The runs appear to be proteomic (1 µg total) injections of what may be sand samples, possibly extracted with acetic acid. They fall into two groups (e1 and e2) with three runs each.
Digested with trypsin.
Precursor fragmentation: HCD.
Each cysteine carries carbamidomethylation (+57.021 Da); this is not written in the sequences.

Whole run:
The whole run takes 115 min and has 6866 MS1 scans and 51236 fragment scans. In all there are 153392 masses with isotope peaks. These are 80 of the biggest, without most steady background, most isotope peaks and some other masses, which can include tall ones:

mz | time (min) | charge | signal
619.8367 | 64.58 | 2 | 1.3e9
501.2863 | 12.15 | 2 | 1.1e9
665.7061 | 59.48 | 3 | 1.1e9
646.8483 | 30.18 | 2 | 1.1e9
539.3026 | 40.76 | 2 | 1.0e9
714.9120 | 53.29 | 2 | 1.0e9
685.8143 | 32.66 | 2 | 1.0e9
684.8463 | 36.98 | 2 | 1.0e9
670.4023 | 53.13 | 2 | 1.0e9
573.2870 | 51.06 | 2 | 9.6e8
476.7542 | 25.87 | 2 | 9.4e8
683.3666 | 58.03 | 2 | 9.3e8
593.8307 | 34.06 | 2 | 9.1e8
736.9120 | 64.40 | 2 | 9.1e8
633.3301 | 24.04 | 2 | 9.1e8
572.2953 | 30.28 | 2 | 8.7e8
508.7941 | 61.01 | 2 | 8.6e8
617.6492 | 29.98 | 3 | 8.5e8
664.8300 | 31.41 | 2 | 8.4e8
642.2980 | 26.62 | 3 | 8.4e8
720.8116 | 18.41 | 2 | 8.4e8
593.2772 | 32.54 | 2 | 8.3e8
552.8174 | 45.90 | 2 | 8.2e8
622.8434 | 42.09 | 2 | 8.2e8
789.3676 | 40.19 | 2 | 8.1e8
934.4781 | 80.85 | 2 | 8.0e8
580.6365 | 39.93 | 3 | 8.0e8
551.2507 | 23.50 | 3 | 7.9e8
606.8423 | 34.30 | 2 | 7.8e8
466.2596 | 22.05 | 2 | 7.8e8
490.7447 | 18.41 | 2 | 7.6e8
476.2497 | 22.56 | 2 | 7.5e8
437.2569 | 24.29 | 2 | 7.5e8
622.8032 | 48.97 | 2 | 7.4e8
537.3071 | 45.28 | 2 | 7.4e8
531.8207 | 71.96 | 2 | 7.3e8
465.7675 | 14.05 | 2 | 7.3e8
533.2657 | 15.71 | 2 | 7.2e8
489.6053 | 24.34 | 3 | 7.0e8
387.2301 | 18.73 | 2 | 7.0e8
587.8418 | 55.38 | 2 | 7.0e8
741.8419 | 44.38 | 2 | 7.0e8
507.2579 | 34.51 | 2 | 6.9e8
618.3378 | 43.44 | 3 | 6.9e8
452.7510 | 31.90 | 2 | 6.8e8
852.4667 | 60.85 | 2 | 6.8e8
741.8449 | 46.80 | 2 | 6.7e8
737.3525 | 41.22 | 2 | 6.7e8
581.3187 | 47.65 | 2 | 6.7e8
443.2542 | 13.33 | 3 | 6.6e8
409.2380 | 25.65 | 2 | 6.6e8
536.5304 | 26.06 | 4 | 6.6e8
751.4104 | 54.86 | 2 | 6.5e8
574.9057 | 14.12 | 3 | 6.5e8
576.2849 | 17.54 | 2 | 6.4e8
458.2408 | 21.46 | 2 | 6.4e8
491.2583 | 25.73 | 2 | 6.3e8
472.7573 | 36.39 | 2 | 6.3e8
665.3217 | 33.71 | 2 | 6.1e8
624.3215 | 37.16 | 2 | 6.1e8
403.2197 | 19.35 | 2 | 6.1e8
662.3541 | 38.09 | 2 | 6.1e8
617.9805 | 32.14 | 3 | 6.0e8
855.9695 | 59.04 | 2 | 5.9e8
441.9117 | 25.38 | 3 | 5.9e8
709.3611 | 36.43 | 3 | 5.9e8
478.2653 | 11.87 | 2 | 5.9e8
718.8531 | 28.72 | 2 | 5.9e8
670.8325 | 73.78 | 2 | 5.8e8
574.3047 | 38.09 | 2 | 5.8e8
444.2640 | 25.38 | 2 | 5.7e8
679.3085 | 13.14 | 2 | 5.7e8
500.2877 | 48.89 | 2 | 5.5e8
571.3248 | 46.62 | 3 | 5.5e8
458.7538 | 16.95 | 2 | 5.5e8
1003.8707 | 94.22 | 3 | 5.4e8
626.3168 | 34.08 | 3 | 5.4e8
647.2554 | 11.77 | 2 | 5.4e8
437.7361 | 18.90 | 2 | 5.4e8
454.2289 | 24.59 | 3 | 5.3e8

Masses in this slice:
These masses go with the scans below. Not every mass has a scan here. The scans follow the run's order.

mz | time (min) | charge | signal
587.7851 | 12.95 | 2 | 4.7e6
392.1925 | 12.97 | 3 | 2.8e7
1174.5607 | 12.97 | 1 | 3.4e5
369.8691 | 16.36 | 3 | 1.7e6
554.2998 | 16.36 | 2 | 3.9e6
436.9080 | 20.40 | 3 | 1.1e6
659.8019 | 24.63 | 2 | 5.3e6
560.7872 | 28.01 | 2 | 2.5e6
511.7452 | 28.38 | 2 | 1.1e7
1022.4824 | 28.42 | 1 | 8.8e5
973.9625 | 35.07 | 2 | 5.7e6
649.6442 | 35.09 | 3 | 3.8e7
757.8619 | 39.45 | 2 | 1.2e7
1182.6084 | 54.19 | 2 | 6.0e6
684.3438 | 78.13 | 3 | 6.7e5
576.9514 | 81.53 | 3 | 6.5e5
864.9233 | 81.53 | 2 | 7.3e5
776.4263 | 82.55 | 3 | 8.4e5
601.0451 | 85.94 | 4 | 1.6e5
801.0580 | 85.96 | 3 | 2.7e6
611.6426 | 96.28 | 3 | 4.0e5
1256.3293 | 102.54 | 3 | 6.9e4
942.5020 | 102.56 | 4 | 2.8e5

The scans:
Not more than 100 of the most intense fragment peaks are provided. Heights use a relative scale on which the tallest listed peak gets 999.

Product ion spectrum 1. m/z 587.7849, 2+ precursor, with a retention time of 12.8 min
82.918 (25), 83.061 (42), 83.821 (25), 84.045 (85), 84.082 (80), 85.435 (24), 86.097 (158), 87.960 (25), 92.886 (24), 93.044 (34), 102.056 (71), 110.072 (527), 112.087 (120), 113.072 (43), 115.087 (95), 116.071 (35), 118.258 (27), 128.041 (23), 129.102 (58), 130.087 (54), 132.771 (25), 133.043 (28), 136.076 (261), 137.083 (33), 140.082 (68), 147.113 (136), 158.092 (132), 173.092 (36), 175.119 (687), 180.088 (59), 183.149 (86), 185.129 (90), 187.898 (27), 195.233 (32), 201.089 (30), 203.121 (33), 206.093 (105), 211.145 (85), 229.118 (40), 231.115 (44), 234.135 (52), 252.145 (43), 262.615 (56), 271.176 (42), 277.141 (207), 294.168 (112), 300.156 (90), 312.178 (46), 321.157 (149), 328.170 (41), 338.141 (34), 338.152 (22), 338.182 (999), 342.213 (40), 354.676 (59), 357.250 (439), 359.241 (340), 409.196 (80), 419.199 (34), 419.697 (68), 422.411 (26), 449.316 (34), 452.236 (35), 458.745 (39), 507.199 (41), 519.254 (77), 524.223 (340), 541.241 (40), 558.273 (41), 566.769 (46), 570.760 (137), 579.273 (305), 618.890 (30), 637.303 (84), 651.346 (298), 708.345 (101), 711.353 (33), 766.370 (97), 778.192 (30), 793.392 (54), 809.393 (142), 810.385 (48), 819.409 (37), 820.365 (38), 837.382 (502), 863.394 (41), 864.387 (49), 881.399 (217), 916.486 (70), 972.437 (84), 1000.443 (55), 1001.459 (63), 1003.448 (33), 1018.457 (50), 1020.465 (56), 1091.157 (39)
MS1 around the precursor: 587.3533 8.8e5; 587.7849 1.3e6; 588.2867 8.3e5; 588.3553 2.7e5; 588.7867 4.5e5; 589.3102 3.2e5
Annotation: y1+ +R 175.119, y2+ +Y 338.182, y5+ +LAE 651.346, y6+ +D 766.370, y7+ +D 881.399, y8++ +R 519.254, b2+ +HR 294.168, b3+ +D 409.196, b4+ +D 524.223, b4++ 262.615, b5+ +L 637.303, b6+ +A 708.345, b6++ 354.676, b7+ +E 837.382, b7++ 419.199, b8+ +Y 1000.443, y1-NH3+ 158.092, y2-NH3+ 321.157, y7-H2O+ 863.394, y7-NH3+ 864.387, y8-NH3+ 1020.465, b2-NH3+ 277.141, b4-NH3+ 507.199, b7-NH3+ 820.365, a7+ 809.393, parent-NH3++ 579.273, int AE-CO 173.092, int LA 185.129, int AE 201.089, int DL 229.118, int DLA 300.156, imm(E-H2O) 84.045, imm(L/I) 86.097, imm(E) 102.056, imm(H) 110.072, imm(R-NH3) 112.087, imm(Y) 136.076
Best candidate: HRDDLAEYR - almost certain

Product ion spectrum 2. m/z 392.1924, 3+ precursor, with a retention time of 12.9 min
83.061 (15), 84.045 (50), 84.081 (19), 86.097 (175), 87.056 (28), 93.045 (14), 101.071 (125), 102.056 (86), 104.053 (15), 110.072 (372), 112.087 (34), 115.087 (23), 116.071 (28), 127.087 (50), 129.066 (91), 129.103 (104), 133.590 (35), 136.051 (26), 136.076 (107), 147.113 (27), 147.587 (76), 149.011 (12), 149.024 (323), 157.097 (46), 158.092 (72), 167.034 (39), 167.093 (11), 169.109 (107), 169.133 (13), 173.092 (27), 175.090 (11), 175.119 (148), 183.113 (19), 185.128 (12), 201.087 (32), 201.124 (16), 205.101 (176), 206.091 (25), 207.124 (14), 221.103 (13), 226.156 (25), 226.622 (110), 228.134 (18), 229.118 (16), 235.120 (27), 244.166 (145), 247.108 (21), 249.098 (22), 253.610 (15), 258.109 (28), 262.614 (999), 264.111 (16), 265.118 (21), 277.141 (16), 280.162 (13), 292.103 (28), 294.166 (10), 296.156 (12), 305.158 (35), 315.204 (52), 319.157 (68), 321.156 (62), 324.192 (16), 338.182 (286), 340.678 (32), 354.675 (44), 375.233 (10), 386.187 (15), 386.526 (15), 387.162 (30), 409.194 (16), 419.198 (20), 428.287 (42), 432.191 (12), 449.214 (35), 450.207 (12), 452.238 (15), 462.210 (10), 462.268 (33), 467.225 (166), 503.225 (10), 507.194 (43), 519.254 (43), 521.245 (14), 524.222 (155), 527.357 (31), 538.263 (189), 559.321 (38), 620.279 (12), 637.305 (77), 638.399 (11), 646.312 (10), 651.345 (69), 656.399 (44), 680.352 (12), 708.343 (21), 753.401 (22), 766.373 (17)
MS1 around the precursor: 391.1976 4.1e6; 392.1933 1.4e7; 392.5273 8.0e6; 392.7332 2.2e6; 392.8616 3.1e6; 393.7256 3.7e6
The same neutral mass as scan 1, at another charge and at about the same time. The peaks in common include that scan's b6+, b6++, b7++, y1+, y2+, y5+, y6+ and y8++.
Annotation: y1+ +R 175.119, y2+ +Y 338.182, y3+ +E 467.225, y4+ +A 538.263, y5+ +L 651.345, y6+ +D 766.373, y8++ +RD 519.254, b2+ +HR 294.166, b2++ 147.587, b3+ +D 409.194, b3++ 205.101, b4+ +D 524.222, b4++ 262.614, b5+ +L 637.305, b5++ 319.157, b6+ +A 708.343, b6++ 354.675, b7++ +E 419.198, y1-NH3+ 158.092, y2-NH3+ 321.156, y3-H2O+ 449.214, b2-NH3+ 277.141, b4-NH3+ 507.194, b4-H2O++ 253.610, b5-NH3+ 620.279, a6+ 680.352, parent-H2O+++ 386.187, int AE-CO 173.092, int LA 185.128, int AE 201.087, int DL-CO 201.124, int DL 229.118, int RDD 387.162, imm(E-H2O) 84.045, imm(L/I) 86.097, imm(E) 102.056, imm(H) 110.072, imm(R-NH3) 112.087, imm(Y) 136.076
Best candidate: HRDDLAEYR - almost certain

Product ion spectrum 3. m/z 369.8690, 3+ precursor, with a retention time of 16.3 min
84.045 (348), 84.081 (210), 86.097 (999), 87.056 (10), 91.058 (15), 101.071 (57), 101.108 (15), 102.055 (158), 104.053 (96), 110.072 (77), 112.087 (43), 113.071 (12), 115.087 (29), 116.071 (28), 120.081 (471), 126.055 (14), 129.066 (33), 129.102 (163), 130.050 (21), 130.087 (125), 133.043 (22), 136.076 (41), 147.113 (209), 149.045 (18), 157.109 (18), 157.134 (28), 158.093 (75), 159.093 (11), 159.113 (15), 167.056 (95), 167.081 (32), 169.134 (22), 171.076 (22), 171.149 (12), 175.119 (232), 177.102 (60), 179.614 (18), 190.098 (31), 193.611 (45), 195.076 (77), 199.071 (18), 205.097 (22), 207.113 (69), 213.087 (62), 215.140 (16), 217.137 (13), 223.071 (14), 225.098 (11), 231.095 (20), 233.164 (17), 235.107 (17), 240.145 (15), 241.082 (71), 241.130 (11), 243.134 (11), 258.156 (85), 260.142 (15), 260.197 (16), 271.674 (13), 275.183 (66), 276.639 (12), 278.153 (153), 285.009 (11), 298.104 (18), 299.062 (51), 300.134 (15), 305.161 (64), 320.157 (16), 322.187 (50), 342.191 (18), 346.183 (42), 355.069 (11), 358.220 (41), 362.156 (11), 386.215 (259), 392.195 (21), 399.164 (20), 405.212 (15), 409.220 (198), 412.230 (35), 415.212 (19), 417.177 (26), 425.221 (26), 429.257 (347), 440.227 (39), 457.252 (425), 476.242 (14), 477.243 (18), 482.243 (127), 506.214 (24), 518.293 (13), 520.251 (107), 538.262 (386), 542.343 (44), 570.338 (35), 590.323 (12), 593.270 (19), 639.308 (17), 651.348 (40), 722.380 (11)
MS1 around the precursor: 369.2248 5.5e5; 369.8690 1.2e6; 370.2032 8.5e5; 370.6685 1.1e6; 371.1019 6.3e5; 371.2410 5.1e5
Annotation: y1+ +R 175.119, y2+ +F 322.187, y3+ +S 409.220, y4+ +E 538.262, y5+ +I 651.348, y6+ +A 722.380, b2+ +RT 258.156, b3+ +Q 386.215, b3++ 193.611, b4+ +A 457.252, b5+ +I 570.338, y1-H2O+ 157.109, y1-NH3+ 158.093, y2-NH3+ 305.161, y3-NH3+ 392.195, y4-H2O+ 520.251, b2-H2O+ 240.145, b2-NH3+ 241.130, b4-NH3+ 440.227, a3+ 358.220, a4+ 429.257, a5+ 542.343, int SF-CO 207.113, int IE-CO 215.140, int SF 235.107, int IE 243.134, imm(E-H2O) 84.045, imm(L/I) 86.097, imm(Q) 101.071, imm(E) 102.055, imm(R-NH3) 112.087, imm(F) 120.081
Best candidate: RTQAIESFR - almost certain

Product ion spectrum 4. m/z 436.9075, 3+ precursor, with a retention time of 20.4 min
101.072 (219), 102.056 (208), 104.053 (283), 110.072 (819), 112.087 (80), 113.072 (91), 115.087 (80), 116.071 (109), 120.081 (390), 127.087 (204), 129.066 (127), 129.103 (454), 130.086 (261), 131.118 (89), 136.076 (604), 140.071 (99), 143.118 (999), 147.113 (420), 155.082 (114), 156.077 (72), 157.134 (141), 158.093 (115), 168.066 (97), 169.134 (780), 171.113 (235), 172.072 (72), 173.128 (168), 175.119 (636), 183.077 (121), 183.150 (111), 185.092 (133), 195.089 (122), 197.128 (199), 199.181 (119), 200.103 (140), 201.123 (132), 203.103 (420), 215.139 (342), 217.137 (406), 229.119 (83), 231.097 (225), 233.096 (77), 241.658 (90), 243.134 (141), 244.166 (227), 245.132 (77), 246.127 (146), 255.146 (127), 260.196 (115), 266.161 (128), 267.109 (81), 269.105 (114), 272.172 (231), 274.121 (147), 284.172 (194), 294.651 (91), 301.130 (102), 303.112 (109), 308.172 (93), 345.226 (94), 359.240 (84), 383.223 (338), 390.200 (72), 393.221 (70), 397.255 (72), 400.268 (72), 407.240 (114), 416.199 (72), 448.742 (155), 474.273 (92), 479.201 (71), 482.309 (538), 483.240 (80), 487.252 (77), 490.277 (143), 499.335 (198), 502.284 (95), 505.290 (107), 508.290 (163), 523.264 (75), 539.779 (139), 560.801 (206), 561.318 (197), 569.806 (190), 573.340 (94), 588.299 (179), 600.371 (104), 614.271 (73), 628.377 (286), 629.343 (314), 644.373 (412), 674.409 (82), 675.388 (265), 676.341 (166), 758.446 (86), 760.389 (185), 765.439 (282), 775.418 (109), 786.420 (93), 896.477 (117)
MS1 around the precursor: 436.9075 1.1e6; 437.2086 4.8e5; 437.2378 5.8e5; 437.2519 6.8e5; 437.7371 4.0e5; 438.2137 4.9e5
Annotation: y1+ +K 147.113, y2+ +P 244.166, y3+ +R 400.268, y4+ +V 499.335, y5+ +E 628.377, y6+ +H 765.439, y6++ 383.223, y7+ +M 896.477, y7++ 448.742, y9++ +EL 569.806, b2+ +AV 171.113, y1-H2O+ 129.103, y1-NH3+ 130.086, y4-NH3+ 482.309, y4-NH3++ 241.658, y9-H2O++ 560.801, a2+ 143.118, imm(E) 102.056, imm(M) 104.053, imm(H) 110.072, imm(R-NH3) 112.087
Best candidate: AVELMHEVRPK - almost certain

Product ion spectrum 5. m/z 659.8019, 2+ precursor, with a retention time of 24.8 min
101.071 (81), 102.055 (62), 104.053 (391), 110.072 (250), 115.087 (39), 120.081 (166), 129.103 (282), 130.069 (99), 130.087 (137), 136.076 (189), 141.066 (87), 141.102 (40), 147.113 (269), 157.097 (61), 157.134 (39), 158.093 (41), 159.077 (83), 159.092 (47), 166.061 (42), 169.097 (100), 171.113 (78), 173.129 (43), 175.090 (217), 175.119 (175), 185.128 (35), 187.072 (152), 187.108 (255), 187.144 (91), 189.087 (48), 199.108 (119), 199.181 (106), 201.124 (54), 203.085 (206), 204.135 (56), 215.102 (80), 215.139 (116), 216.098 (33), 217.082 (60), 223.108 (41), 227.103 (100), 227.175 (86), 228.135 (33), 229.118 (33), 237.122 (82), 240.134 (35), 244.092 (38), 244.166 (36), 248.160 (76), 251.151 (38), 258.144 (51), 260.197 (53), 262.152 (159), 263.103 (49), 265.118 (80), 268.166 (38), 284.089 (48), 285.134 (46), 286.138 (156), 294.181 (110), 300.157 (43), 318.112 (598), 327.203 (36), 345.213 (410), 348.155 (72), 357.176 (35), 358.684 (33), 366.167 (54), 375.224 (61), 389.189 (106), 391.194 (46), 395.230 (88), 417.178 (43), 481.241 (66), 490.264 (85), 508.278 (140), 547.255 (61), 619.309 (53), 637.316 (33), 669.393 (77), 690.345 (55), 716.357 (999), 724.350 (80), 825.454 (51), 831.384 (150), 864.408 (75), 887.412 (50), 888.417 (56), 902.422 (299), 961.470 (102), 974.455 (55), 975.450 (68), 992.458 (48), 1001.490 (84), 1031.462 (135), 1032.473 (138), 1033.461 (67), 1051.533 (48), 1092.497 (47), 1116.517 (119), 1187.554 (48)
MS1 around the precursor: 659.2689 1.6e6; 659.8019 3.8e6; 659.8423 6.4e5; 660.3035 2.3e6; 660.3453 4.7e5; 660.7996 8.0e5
Annotation: y1+ +R 175.119, y2+ +S 262.152, y3+ +E 391.194, y4+ +V 490.264, y5+ +E 619.309, y6+ +P 716.357, y6++ 358.684, y7+ +D 831.384, y8+ +A 902.422, y9+ +V 1001.490, y10+ +D 1116.517, y11+ +A 1187.554, b2+ +MA 203.085, b3+ +D 318.112, b4+ +V 417.178, y1-NH3+ 158.093, a2+ 175.090, a4+ 389.189, int ADV 286.138, int ADVA 357.176, imm(E) 102.055, imm(M) 104.053
Best candidate: MADVADPEVESR - almost certain

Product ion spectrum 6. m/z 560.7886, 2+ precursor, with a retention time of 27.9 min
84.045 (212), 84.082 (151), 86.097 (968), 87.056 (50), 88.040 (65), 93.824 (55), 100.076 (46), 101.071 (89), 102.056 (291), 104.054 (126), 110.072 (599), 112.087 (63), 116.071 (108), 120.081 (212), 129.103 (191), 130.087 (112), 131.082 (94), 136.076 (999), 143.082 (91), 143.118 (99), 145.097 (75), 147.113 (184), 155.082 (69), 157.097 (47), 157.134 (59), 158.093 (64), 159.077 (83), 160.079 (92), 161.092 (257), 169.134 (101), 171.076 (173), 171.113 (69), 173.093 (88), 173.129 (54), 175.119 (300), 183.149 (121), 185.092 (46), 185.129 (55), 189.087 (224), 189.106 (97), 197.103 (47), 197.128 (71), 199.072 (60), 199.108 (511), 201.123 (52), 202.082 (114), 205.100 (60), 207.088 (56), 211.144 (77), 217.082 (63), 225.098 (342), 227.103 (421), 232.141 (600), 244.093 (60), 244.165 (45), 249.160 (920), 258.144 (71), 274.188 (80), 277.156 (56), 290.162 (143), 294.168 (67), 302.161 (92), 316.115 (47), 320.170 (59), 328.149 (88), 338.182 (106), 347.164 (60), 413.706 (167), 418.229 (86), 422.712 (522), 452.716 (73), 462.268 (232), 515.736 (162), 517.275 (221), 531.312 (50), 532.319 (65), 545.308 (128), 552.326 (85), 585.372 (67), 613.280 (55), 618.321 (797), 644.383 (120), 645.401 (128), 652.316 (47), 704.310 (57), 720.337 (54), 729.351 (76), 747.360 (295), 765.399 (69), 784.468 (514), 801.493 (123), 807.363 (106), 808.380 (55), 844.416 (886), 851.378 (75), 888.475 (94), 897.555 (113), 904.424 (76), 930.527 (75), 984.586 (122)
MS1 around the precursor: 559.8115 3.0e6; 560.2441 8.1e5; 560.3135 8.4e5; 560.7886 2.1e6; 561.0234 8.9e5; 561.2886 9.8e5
Annotation: y1+ +R 175.119, y2+ +G 232.141, y3+ +D 347.164, y5+ +GI 517.275, y6+ +T 618.321, y7+ +E 747.360, y8+ +P 844.416, y8++ 422.712, b2+ +YI 277.156, y1-NH3+ 158.093, y7-H2O+ 729.351, y8-H2O++ 413.706, a2+ 249.160, int TG-CO 131.082, int GI-CO 143.118, int TG 159.077, int GI 171.113, int IP-CO 183.149, int PE-CO 199.108, int IP 211.144, int PE 227.103, int PET 328.149, int PETGID 613.280, imm(E-H2O) 84.045, imm(L/I) 86.097, imm(D) 88.040, imm(E) 102.056, imm(R-NH3) 112.087, imm(Y) 136.076
Best candidate: YIPETGIDGR - almost certain

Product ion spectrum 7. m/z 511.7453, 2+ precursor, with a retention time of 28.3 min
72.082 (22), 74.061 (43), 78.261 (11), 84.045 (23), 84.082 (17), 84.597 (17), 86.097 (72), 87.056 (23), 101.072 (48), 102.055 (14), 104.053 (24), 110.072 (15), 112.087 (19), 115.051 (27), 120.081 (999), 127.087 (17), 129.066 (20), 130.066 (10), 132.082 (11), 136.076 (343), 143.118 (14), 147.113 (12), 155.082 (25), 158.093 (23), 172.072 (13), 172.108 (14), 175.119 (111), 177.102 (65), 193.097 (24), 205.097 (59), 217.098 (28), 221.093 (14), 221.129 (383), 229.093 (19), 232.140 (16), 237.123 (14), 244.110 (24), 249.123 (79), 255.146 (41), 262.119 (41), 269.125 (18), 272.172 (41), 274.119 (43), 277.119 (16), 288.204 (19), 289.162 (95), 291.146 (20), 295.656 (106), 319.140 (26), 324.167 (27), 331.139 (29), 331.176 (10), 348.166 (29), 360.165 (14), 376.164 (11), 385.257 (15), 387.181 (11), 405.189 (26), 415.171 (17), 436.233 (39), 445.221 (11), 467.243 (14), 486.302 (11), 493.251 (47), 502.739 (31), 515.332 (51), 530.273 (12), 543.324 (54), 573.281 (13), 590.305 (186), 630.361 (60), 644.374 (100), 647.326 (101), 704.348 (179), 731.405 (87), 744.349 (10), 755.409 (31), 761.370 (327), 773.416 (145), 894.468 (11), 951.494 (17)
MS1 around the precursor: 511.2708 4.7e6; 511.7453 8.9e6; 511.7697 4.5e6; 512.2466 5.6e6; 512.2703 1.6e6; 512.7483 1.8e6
Annotation: y1+ +R 175.119, y2+ +G 232.140, y3+ +G 289.162, y4+ +F 436.233, y5+ +G 493.251, y6+ +P 590.305, y6++ 295.656, y7+ +G 647.326, y7++ 324.167, y8+ +G 704.348, y9+ +G 761.370, b2+ +GG 115.051, b3+ +F 262.119, b4+ +G 319.140, b5+ +G 376.164, y1-NH3+ 158.093, y6-NH3+ 573.281, y9-NH3+ 744.349, b3-H2O+ 244.110, b6-H2O+ 415.171, a2+ 87.056, a4+ 291.146, a5+ 348.166, parent-H2O++ 502.739, int GP-CO 127.087, int GP 155.082, int GGG 172.072, int GF-CO 177.102, int GF 205.097, int GGGP 269.125, imm(R-NH3) 112.087, imm(F) 120.081
Best candidate: GGFGGGPGFGGR - almost certain
Probable co-eluting peptide: TFETGTLPR, charge 2, m/z 511.27; its peaks: b2+ 249.123, y2+ 272.172, y3+ 385.257, y4+ 486.302, y5+ 543.324, y6+ 644.374, y7+ 773.416

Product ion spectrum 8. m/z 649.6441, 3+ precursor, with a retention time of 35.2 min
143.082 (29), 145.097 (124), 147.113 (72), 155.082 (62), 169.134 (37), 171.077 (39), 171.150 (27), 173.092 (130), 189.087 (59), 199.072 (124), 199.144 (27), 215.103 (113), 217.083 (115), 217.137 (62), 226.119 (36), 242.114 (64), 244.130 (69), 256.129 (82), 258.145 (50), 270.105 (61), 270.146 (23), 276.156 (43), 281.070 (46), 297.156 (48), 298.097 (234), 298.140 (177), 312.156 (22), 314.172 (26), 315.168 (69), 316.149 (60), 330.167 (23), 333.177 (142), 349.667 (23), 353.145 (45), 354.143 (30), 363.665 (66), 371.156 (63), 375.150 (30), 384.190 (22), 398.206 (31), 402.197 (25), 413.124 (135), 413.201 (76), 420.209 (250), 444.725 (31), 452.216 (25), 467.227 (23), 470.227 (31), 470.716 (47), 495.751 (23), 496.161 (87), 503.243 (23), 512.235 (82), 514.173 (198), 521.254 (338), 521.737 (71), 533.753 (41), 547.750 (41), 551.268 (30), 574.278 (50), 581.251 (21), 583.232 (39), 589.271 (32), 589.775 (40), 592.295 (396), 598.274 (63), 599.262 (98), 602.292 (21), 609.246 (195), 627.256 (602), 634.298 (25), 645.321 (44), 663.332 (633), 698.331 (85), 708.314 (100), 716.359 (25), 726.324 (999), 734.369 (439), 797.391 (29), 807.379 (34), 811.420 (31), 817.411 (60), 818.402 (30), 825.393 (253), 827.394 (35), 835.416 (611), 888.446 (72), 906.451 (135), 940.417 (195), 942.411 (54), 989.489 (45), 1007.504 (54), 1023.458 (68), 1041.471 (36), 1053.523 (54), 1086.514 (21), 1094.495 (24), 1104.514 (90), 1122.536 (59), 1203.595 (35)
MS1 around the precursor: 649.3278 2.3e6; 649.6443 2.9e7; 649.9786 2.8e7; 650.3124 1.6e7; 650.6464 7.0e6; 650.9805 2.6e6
Annotation: y1+ +K 147.113, y2+ +E 276.156, y3+ +G 333.177, y4+ +S 420.209, y5+ +T 521.254, y6+ +A 592.295, y7+ +A 663.332, y8+ +A 734.369, y9+ +T 835.416, y10+ +A 906.451, y11+ +T 1007.504, y12+ +D 1122.536, b2+ +CH 298.097, b3+ +D 413.124, b4+ +T 514.173, b5+ +L 627.256, b6+ +V 726.324, b6++ 363.665, b7+ +V 825.393, b7++ 413.201, b8+ +D 940.417, b8++ 470.716, b9+ +T 1041.471, y2-H2O+ 258.145, y3-H2O+ 315.168, y3-NH3+ 316.149, y4-H2O+ 402.197, y5-H2O+ 503.243, y6-H2O+ 574.278, y7-H2O+ 645.321, y8-H2O+ 716.359, y9-H2O+ 817.411, y10-H2O+ 888.446, y10-H2O++ 444.725, y11-H2O+ 989.489, y12-H2O+ 1104.514, y13-H2O+ 1203.595, y13-H2O++ 602.292, b4-H2O+ 496.161, b5-H2O+ 609.246, b6-H2O+ 708.314, b7-H2O+ 807.379, b9-H2O+ 1023.458, b9-H2O++ 512.235, b10-H2O+ 1094.495, b10-H2O++ 547.750, b11-H2O++ 598.274, a2+ 270.105, a5+ 599.262, a6+ 698.331, int AA 143.082, int TA-CO 145.097, int TA-H2O 155.082, int TS-H2O 171.077, int VV-CO 171.150, int TA 173.092, int TS 189.087, int DT-H2O 199.072, int VV 199.144, int VD 215.103, int DT 217.083, int ATA-H2O 226.119, int ATA 244.130, int DTL-H2O 312.156, int VVD 314.172, int DTL 330.167, int HDT 354.143, int TSGE 375.150, int HDTL 467.227
Best candidate: CHDTLVVDTATAAATSGEK - almost certain

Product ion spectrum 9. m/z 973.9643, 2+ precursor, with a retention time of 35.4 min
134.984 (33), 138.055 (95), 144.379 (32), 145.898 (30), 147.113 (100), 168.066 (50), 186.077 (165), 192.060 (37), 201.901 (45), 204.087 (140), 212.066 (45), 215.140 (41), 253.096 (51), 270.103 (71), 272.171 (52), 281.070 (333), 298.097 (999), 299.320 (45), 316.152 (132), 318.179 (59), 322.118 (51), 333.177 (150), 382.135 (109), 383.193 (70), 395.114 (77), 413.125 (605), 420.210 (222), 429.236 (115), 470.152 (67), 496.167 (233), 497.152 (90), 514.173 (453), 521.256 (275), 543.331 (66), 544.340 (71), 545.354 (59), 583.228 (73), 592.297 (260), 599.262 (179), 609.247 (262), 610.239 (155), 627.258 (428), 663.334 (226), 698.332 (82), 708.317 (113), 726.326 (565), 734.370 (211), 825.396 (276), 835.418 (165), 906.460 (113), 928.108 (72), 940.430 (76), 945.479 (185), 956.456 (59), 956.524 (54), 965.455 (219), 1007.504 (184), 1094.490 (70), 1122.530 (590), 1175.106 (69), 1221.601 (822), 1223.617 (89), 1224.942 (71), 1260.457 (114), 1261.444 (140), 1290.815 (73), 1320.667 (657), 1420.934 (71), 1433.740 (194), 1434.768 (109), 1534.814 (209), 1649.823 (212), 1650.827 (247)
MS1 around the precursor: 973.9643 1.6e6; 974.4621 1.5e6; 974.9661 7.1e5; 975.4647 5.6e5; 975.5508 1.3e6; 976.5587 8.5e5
Same neutral mass as scan 8, in a different charge state and at about the same time. The peaks in common include scan 8's y5+, y6+, y7+, y8+, y9+, y10+, y11+ and y12+.
Annotation: y1+ +K 147.113, y3+ +GE 333.177, y4+ +S 420.210, y5+ +T 521.256, y6+ +A 592.297, y7+ +A 663.334, y8+ +A 734.370, y9+ +T 835.418, y10+ +A 906.460, y11+ +T 1007.504, y12+ +D 1122.530, y13+ +V 1221.601, y14+ +V 1320.667, y15+ +L 1433.740, y17+ +DT 1649.823, b2+ +CH 298.097, b3+ +D 413.125, b4+ +T 514.173, b5+ +L 627.258, b6+ +V 726.326, b7+ +V 825.396, b8+ +D 940.430, y3-NH3+ 316.152, b3-H2O+ 395.114, b4-H2O+ 496.167, b5-H2O+ 609.247, b6-H2O+ 708.317, b10-H2O+ 1094.490, a2+ 270.103, a5+ 599.262, a6+ 698.332, parent-NH3++ 965.455, int TL 215.140, int HD 253.096, int DTLV 429.236, y17+ isotope 1650.827
Best candidate: CHDTLVVDTATAAATSGEK - almost certain

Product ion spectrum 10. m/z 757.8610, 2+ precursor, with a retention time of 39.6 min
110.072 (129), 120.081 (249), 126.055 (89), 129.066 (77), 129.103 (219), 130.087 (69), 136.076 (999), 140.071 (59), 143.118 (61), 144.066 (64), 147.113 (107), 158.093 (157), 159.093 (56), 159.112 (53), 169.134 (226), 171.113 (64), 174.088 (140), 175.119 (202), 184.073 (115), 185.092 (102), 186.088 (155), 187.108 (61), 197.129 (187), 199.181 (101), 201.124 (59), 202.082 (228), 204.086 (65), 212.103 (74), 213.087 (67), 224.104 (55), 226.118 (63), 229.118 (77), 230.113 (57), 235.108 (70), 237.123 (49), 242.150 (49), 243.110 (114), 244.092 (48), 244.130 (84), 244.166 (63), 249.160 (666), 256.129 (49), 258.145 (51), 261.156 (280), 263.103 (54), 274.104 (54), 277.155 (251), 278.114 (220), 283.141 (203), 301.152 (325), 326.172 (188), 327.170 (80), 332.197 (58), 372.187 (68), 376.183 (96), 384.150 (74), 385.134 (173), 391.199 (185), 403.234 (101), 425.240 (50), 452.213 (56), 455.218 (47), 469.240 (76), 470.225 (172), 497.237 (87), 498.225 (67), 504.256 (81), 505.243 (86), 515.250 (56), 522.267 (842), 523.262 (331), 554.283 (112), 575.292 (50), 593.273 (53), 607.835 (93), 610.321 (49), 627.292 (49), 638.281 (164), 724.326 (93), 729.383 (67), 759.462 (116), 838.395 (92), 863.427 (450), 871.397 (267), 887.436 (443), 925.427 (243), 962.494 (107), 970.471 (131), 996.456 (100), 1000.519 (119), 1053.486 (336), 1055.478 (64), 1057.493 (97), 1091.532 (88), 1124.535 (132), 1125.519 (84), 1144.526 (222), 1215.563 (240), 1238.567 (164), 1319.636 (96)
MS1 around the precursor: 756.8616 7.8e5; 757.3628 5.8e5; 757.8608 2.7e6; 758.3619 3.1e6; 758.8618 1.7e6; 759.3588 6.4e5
Annotation: y1+ +K 147.113, y2+ +N 261.156, y3+ +D 376.183, y5+ +DF 638.281, y7+ +SL 838.395, y8+ +S 925.427, y9+ +A 996.456, y10+ +G 1053.486, y12+ +NA 1238.567, b2+ +LY 277.155, b3+ +N 391.199, y1-H2O+ 129.103, y1-NH3+ 130.087, y2-NH3+ 244.130, y4-H2O+ 505.243, a2+ 249.160, int NAG 243.110, imm(F) 120.081, imm(Y) 136.076
Best candidate: LYNAGASSLDFDNK - almost certain
Probable co-eluting peptide: QTDGIIPSQAGWNK, charge 2, m/z 757.89; its peaks: b2+ 230.113, y4+ 504.256, b5+ 515.250, y5+ 575.292, y8+ 887.436, y9+ 1000.519

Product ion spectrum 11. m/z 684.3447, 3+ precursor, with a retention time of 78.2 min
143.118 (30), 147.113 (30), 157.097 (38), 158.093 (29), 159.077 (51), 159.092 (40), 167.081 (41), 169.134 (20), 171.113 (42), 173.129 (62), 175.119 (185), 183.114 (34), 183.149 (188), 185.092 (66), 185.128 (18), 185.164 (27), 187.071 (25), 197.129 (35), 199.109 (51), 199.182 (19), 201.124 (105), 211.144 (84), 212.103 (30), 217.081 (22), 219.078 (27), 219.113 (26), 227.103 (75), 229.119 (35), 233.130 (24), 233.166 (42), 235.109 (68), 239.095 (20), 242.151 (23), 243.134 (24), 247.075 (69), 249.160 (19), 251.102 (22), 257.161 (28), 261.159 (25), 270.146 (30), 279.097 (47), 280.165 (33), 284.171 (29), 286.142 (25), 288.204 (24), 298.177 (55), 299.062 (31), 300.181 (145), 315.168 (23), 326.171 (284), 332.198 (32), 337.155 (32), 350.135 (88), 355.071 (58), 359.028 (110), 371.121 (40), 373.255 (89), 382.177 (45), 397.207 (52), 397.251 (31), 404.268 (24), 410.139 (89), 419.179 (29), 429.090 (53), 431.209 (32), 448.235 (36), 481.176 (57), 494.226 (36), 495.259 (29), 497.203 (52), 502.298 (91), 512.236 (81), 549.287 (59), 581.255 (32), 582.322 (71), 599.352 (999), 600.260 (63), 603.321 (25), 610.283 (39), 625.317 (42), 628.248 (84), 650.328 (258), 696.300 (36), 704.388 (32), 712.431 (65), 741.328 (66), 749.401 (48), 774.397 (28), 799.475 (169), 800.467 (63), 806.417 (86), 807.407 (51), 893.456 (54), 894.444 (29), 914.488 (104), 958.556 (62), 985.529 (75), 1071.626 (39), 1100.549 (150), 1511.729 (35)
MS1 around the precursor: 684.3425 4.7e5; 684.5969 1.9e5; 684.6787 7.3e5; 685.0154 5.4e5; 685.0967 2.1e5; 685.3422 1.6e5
Annotation: y1+ +R 175.119, y3+ +VV 373.255, y4+ +E 502.298, y5+ +P 599.352, y5++ 300.181, y6+ +I 712.431, y7+ +S 799.475, y8+ +D 914.488, y9+ +A 985.529, y10+ +D 1100.549, b2+ +MD 247.075, b3+ +Y 410.139, b4+ +A 481.176, b5+ +F 628.248, b6+ +L 741.328, y1-NH3+ 158.093, y2-NH3+ 257.161, y5-NH3+ 582.322, a2+ 219.078, int SIP-H2O 280.165, int SIP 298.177, int PID 326.171, int AFL 332.198, int DYA 350.135, int YAF 382.177, int PIDA 397.207, int YAFL 495.259, int DYAF 497.203, int PIDAD 512.236
Best candidate: MDYAFLPIDADSIPEVVR - almost certain

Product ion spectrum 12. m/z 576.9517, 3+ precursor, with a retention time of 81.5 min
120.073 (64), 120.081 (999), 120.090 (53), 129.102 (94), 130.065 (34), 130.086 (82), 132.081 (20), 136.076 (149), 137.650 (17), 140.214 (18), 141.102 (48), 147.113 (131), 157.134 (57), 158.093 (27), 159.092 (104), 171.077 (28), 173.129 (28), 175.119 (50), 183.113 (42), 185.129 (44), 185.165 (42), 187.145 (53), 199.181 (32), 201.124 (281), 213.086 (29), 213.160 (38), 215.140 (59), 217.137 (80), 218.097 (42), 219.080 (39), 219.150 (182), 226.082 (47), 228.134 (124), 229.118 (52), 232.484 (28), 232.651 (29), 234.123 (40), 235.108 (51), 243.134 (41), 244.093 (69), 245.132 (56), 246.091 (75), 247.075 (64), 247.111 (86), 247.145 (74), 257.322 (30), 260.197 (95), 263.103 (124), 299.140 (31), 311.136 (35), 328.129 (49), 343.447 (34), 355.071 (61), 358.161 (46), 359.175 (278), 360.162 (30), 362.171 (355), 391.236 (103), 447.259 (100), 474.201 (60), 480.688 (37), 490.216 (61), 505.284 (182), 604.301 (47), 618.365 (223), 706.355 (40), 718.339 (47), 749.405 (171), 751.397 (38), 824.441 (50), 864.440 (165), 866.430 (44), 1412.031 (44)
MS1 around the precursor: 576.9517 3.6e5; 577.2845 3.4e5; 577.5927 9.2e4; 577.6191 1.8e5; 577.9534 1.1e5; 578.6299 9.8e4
Annotation: y1+ +K 147.113, y2+ +I 260.197, y3+ +M 391.236, y4+ +N 505.284, y5+ +I 618.365, y6+ +M 749.405, y7+ +D 864.440, b2+ +VF 247.145, b3+ +D 362.171, b5+ +IE 604.301, b6+ +N 718.339, y1-H2O+ 129.102, y1-NH3+ 130.086, a2+ 219.150, int DI-CO 201.124, int IE-CO 215.140, int MI-CO 217.137, int NM-CO 218.097, int DM-CO 219.080, int EN-H2O 226.082, int IN 228.134, int DI 229.118, int FD-CO 235.108, int IE 243.134, int EN 244.093, int MI 245.132, int NM 246.091, int DM 247.075, int FD 263.103, int DIE 358.161, int MIN 359.175, int DMIN 474.201, int MINM 490.216, imm(F) 120.081
Best candidate: VFDIENFDMINMIK - almost certain

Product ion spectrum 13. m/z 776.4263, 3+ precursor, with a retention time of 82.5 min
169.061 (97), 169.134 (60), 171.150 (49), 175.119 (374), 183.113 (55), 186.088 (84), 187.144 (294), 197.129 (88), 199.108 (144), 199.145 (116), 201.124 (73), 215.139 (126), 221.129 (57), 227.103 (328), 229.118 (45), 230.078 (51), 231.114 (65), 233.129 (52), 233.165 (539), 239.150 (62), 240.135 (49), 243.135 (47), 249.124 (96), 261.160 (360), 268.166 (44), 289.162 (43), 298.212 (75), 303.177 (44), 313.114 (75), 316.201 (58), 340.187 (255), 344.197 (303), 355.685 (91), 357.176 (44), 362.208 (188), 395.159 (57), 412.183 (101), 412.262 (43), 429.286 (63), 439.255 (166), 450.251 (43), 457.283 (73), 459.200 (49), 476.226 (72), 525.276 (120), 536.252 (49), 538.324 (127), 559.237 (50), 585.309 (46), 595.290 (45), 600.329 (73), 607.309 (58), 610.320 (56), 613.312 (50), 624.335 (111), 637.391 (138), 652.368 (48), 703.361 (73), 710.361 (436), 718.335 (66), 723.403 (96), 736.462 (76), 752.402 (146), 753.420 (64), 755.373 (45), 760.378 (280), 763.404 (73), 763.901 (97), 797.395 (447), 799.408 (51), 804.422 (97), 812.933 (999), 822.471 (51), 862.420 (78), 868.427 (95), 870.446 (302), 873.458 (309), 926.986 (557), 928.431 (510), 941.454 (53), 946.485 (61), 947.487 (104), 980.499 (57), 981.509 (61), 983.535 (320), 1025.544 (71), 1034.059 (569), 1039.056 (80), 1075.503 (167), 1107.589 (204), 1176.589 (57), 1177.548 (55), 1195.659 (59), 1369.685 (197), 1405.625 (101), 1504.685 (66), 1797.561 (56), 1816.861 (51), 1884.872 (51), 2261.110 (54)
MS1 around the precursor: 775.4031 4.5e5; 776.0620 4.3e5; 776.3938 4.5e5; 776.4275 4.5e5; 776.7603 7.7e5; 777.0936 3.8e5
Annotation: y1+ +R 175.119, y3+ +WD 476.226, y6+ +GNI 760.378, y7+ +I 873.458, y12+ 1369.685, y13++ +R 763.404, y14++ +V 812.933, y15++ +D 870.446, y16++ +L 926.986, y17++ +I 983.535, y18++ +T 1034.059, y19++ +F 1107.589, b2+ +LF 261.160, b3+ +T 362.208, y3-NH3+ 459.200, y14-NH3++ 804.422, y18-NH3++ 1025.544, b3-H2O+ 344.197, b4-H2O+ 457.283, a2+ 233.165, int TI-CO 187.144, int TI-H2O 197.129, int LD-CO 201.124, int TI 215.139, int FT-CO 221.129, int LD 229.118, int ND 230.078, int FT-H2O 231.114, int FT 249.124, int PAV 268.166, int PAVNDI 610.320, y13++ isotope 763.901
Best candidate: LFTILDVRPAVNDIGNIWDR - almost certain

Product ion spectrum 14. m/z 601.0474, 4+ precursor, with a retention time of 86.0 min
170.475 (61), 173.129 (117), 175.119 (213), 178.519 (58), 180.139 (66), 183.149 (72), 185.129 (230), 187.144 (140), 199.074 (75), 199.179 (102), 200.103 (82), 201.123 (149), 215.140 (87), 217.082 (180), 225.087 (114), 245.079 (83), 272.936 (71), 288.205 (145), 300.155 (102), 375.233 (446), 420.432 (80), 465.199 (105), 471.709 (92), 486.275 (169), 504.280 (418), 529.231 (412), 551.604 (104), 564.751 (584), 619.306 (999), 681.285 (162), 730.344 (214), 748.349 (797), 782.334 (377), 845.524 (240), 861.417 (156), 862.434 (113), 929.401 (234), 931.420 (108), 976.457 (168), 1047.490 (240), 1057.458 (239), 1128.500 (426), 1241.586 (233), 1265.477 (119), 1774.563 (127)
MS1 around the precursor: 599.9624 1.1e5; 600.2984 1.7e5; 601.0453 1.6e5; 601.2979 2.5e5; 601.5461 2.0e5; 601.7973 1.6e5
Annotation: y1+ +R 175.119, y2+ +L 288.205, y3+ +S 375.233, y4+ +E 504.280, y5+ +D 619.306, y6+ +E 748.349, y8+ +DI 976.457, y9+ +A 1047.490, b2+ +LA 185.129, b6+ 681.285, b7+ +T 782.334, b8+ +F 929.401, b8++ 465.199, b9+ +Q 1057.458, b9++ 529.231, b10+ +A 1128.500, b10++ 564.751, b11+ +L 1241.586, y4-H2O+ 486.275, y6-H2O+ 730.344, int SL-CO 173.129, int QA 200.103, int SL 201.123, int DT 217.082, int ED 245.079, int LAD 300.155
Best candidate: LAEHDDTFQALLADIEDESLR - almost certain

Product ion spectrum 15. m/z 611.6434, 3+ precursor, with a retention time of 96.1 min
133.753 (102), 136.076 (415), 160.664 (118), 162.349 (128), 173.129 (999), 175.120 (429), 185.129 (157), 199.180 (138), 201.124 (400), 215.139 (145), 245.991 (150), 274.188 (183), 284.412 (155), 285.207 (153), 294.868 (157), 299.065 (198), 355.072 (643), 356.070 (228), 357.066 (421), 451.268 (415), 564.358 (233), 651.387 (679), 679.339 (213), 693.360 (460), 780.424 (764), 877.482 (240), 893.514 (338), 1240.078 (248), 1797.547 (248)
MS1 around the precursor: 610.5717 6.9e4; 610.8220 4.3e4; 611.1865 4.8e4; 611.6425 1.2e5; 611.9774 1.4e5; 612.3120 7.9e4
Annotation: y1+ +R 175.120, y3+ +LY 451.268, y4+ +L 564.358, y5+ +S 651.387, y6+ +E 780.424, y7+ +I 893.514, b2+ +SI 201.124, a2+ 173.129, imm(Y) 136.076
Best candidate: SIEDYFGQIESLLYR - almost certain

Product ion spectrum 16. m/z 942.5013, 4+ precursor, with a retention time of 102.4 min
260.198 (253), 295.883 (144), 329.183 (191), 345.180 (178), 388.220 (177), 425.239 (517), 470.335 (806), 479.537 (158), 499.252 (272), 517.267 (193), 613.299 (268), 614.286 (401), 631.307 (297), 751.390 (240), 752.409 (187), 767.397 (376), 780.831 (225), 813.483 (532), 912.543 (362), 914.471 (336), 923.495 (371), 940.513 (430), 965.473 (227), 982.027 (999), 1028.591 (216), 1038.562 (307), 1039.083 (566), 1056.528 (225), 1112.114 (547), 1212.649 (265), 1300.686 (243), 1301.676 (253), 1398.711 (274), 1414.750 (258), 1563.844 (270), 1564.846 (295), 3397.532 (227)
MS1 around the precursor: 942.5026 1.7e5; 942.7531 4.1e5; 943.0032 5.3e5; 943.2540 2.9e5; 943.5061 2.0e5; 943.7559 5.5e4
Annotation: y2+ +LK 260.198, y4+ +PI 470.335, y7+ +NQT 813.483, y8+ +V 912.543, y11+ +NAD 1212.649, y14+ +THL 1563.844, y18++ 982.027, y19++ +I 1038.562, y20++ +F 1112.114, b4+ 345.180, b6+ +AT 517.267, b7+ +N 631.307, b10+ +PLV 940.513, b6-H2O+ 499.252, b7-H2O+ 613.299, b7-NH3+ 614.286, b10-NH3+ 923.495, int TQV 329.183, int PLVD 425.239, y14+ isotope 1564.846
Best candidate: SGVTATNPLVDINDFFITQVATHLNADVNQTPILK - highly likely

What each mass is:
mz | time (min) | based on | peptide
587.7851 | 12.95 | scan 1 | HRDDLAEYR
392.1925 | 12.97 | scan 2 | HRDDLAEYR
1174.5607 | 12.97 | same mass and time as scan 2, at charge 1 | HRDDLAEYR
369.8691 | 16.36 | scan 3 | RTQAIESFR
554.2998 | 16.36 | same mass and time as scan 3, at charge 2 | RTQAIESFR
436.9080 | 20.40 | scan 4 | AVELMHEVRPK
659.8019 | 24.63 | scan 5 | MADVADPEVESR
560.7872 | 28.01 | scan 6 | YIPETGIDGR
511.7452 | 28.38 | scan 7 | GGFGGGPGFGGR
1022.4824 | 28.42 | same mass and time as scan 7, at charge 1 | GGFGGGPGFGGR
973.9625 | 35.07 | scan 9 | CHDTLVVDTATAAATSGEK
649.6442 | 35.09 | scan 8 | CHDTLVVDTATAAATSGEK
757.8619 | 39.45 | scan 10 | LYNAGASSLDFDNK
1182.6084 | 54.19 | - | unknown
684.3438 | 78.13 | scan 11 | MDYAFLPIDADSIPEVVR
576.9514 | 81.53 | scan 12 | VFDIENFDMINMIK
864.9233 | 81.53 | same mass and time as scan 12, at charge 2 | VFDIENFDMINMIK
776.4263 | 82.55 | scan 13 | LFTILDVRPAVNDIGNIWDR
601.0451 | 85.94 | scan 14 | LAEHDDTFQALLADIEDESLR
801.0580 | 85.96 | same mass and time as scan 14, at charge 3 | LAEHDDTFQALLADIEDESLR
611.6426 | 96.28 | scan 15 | SIEDYFGQIESLLYR
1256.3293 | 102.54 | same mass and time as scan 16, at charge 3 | SGVTATNPLVDINDFFITQVATHLNADVNQTPILK
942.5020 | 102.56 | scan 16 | SGVTATNPLVDINDFFITQVATHLNADVNQTPILK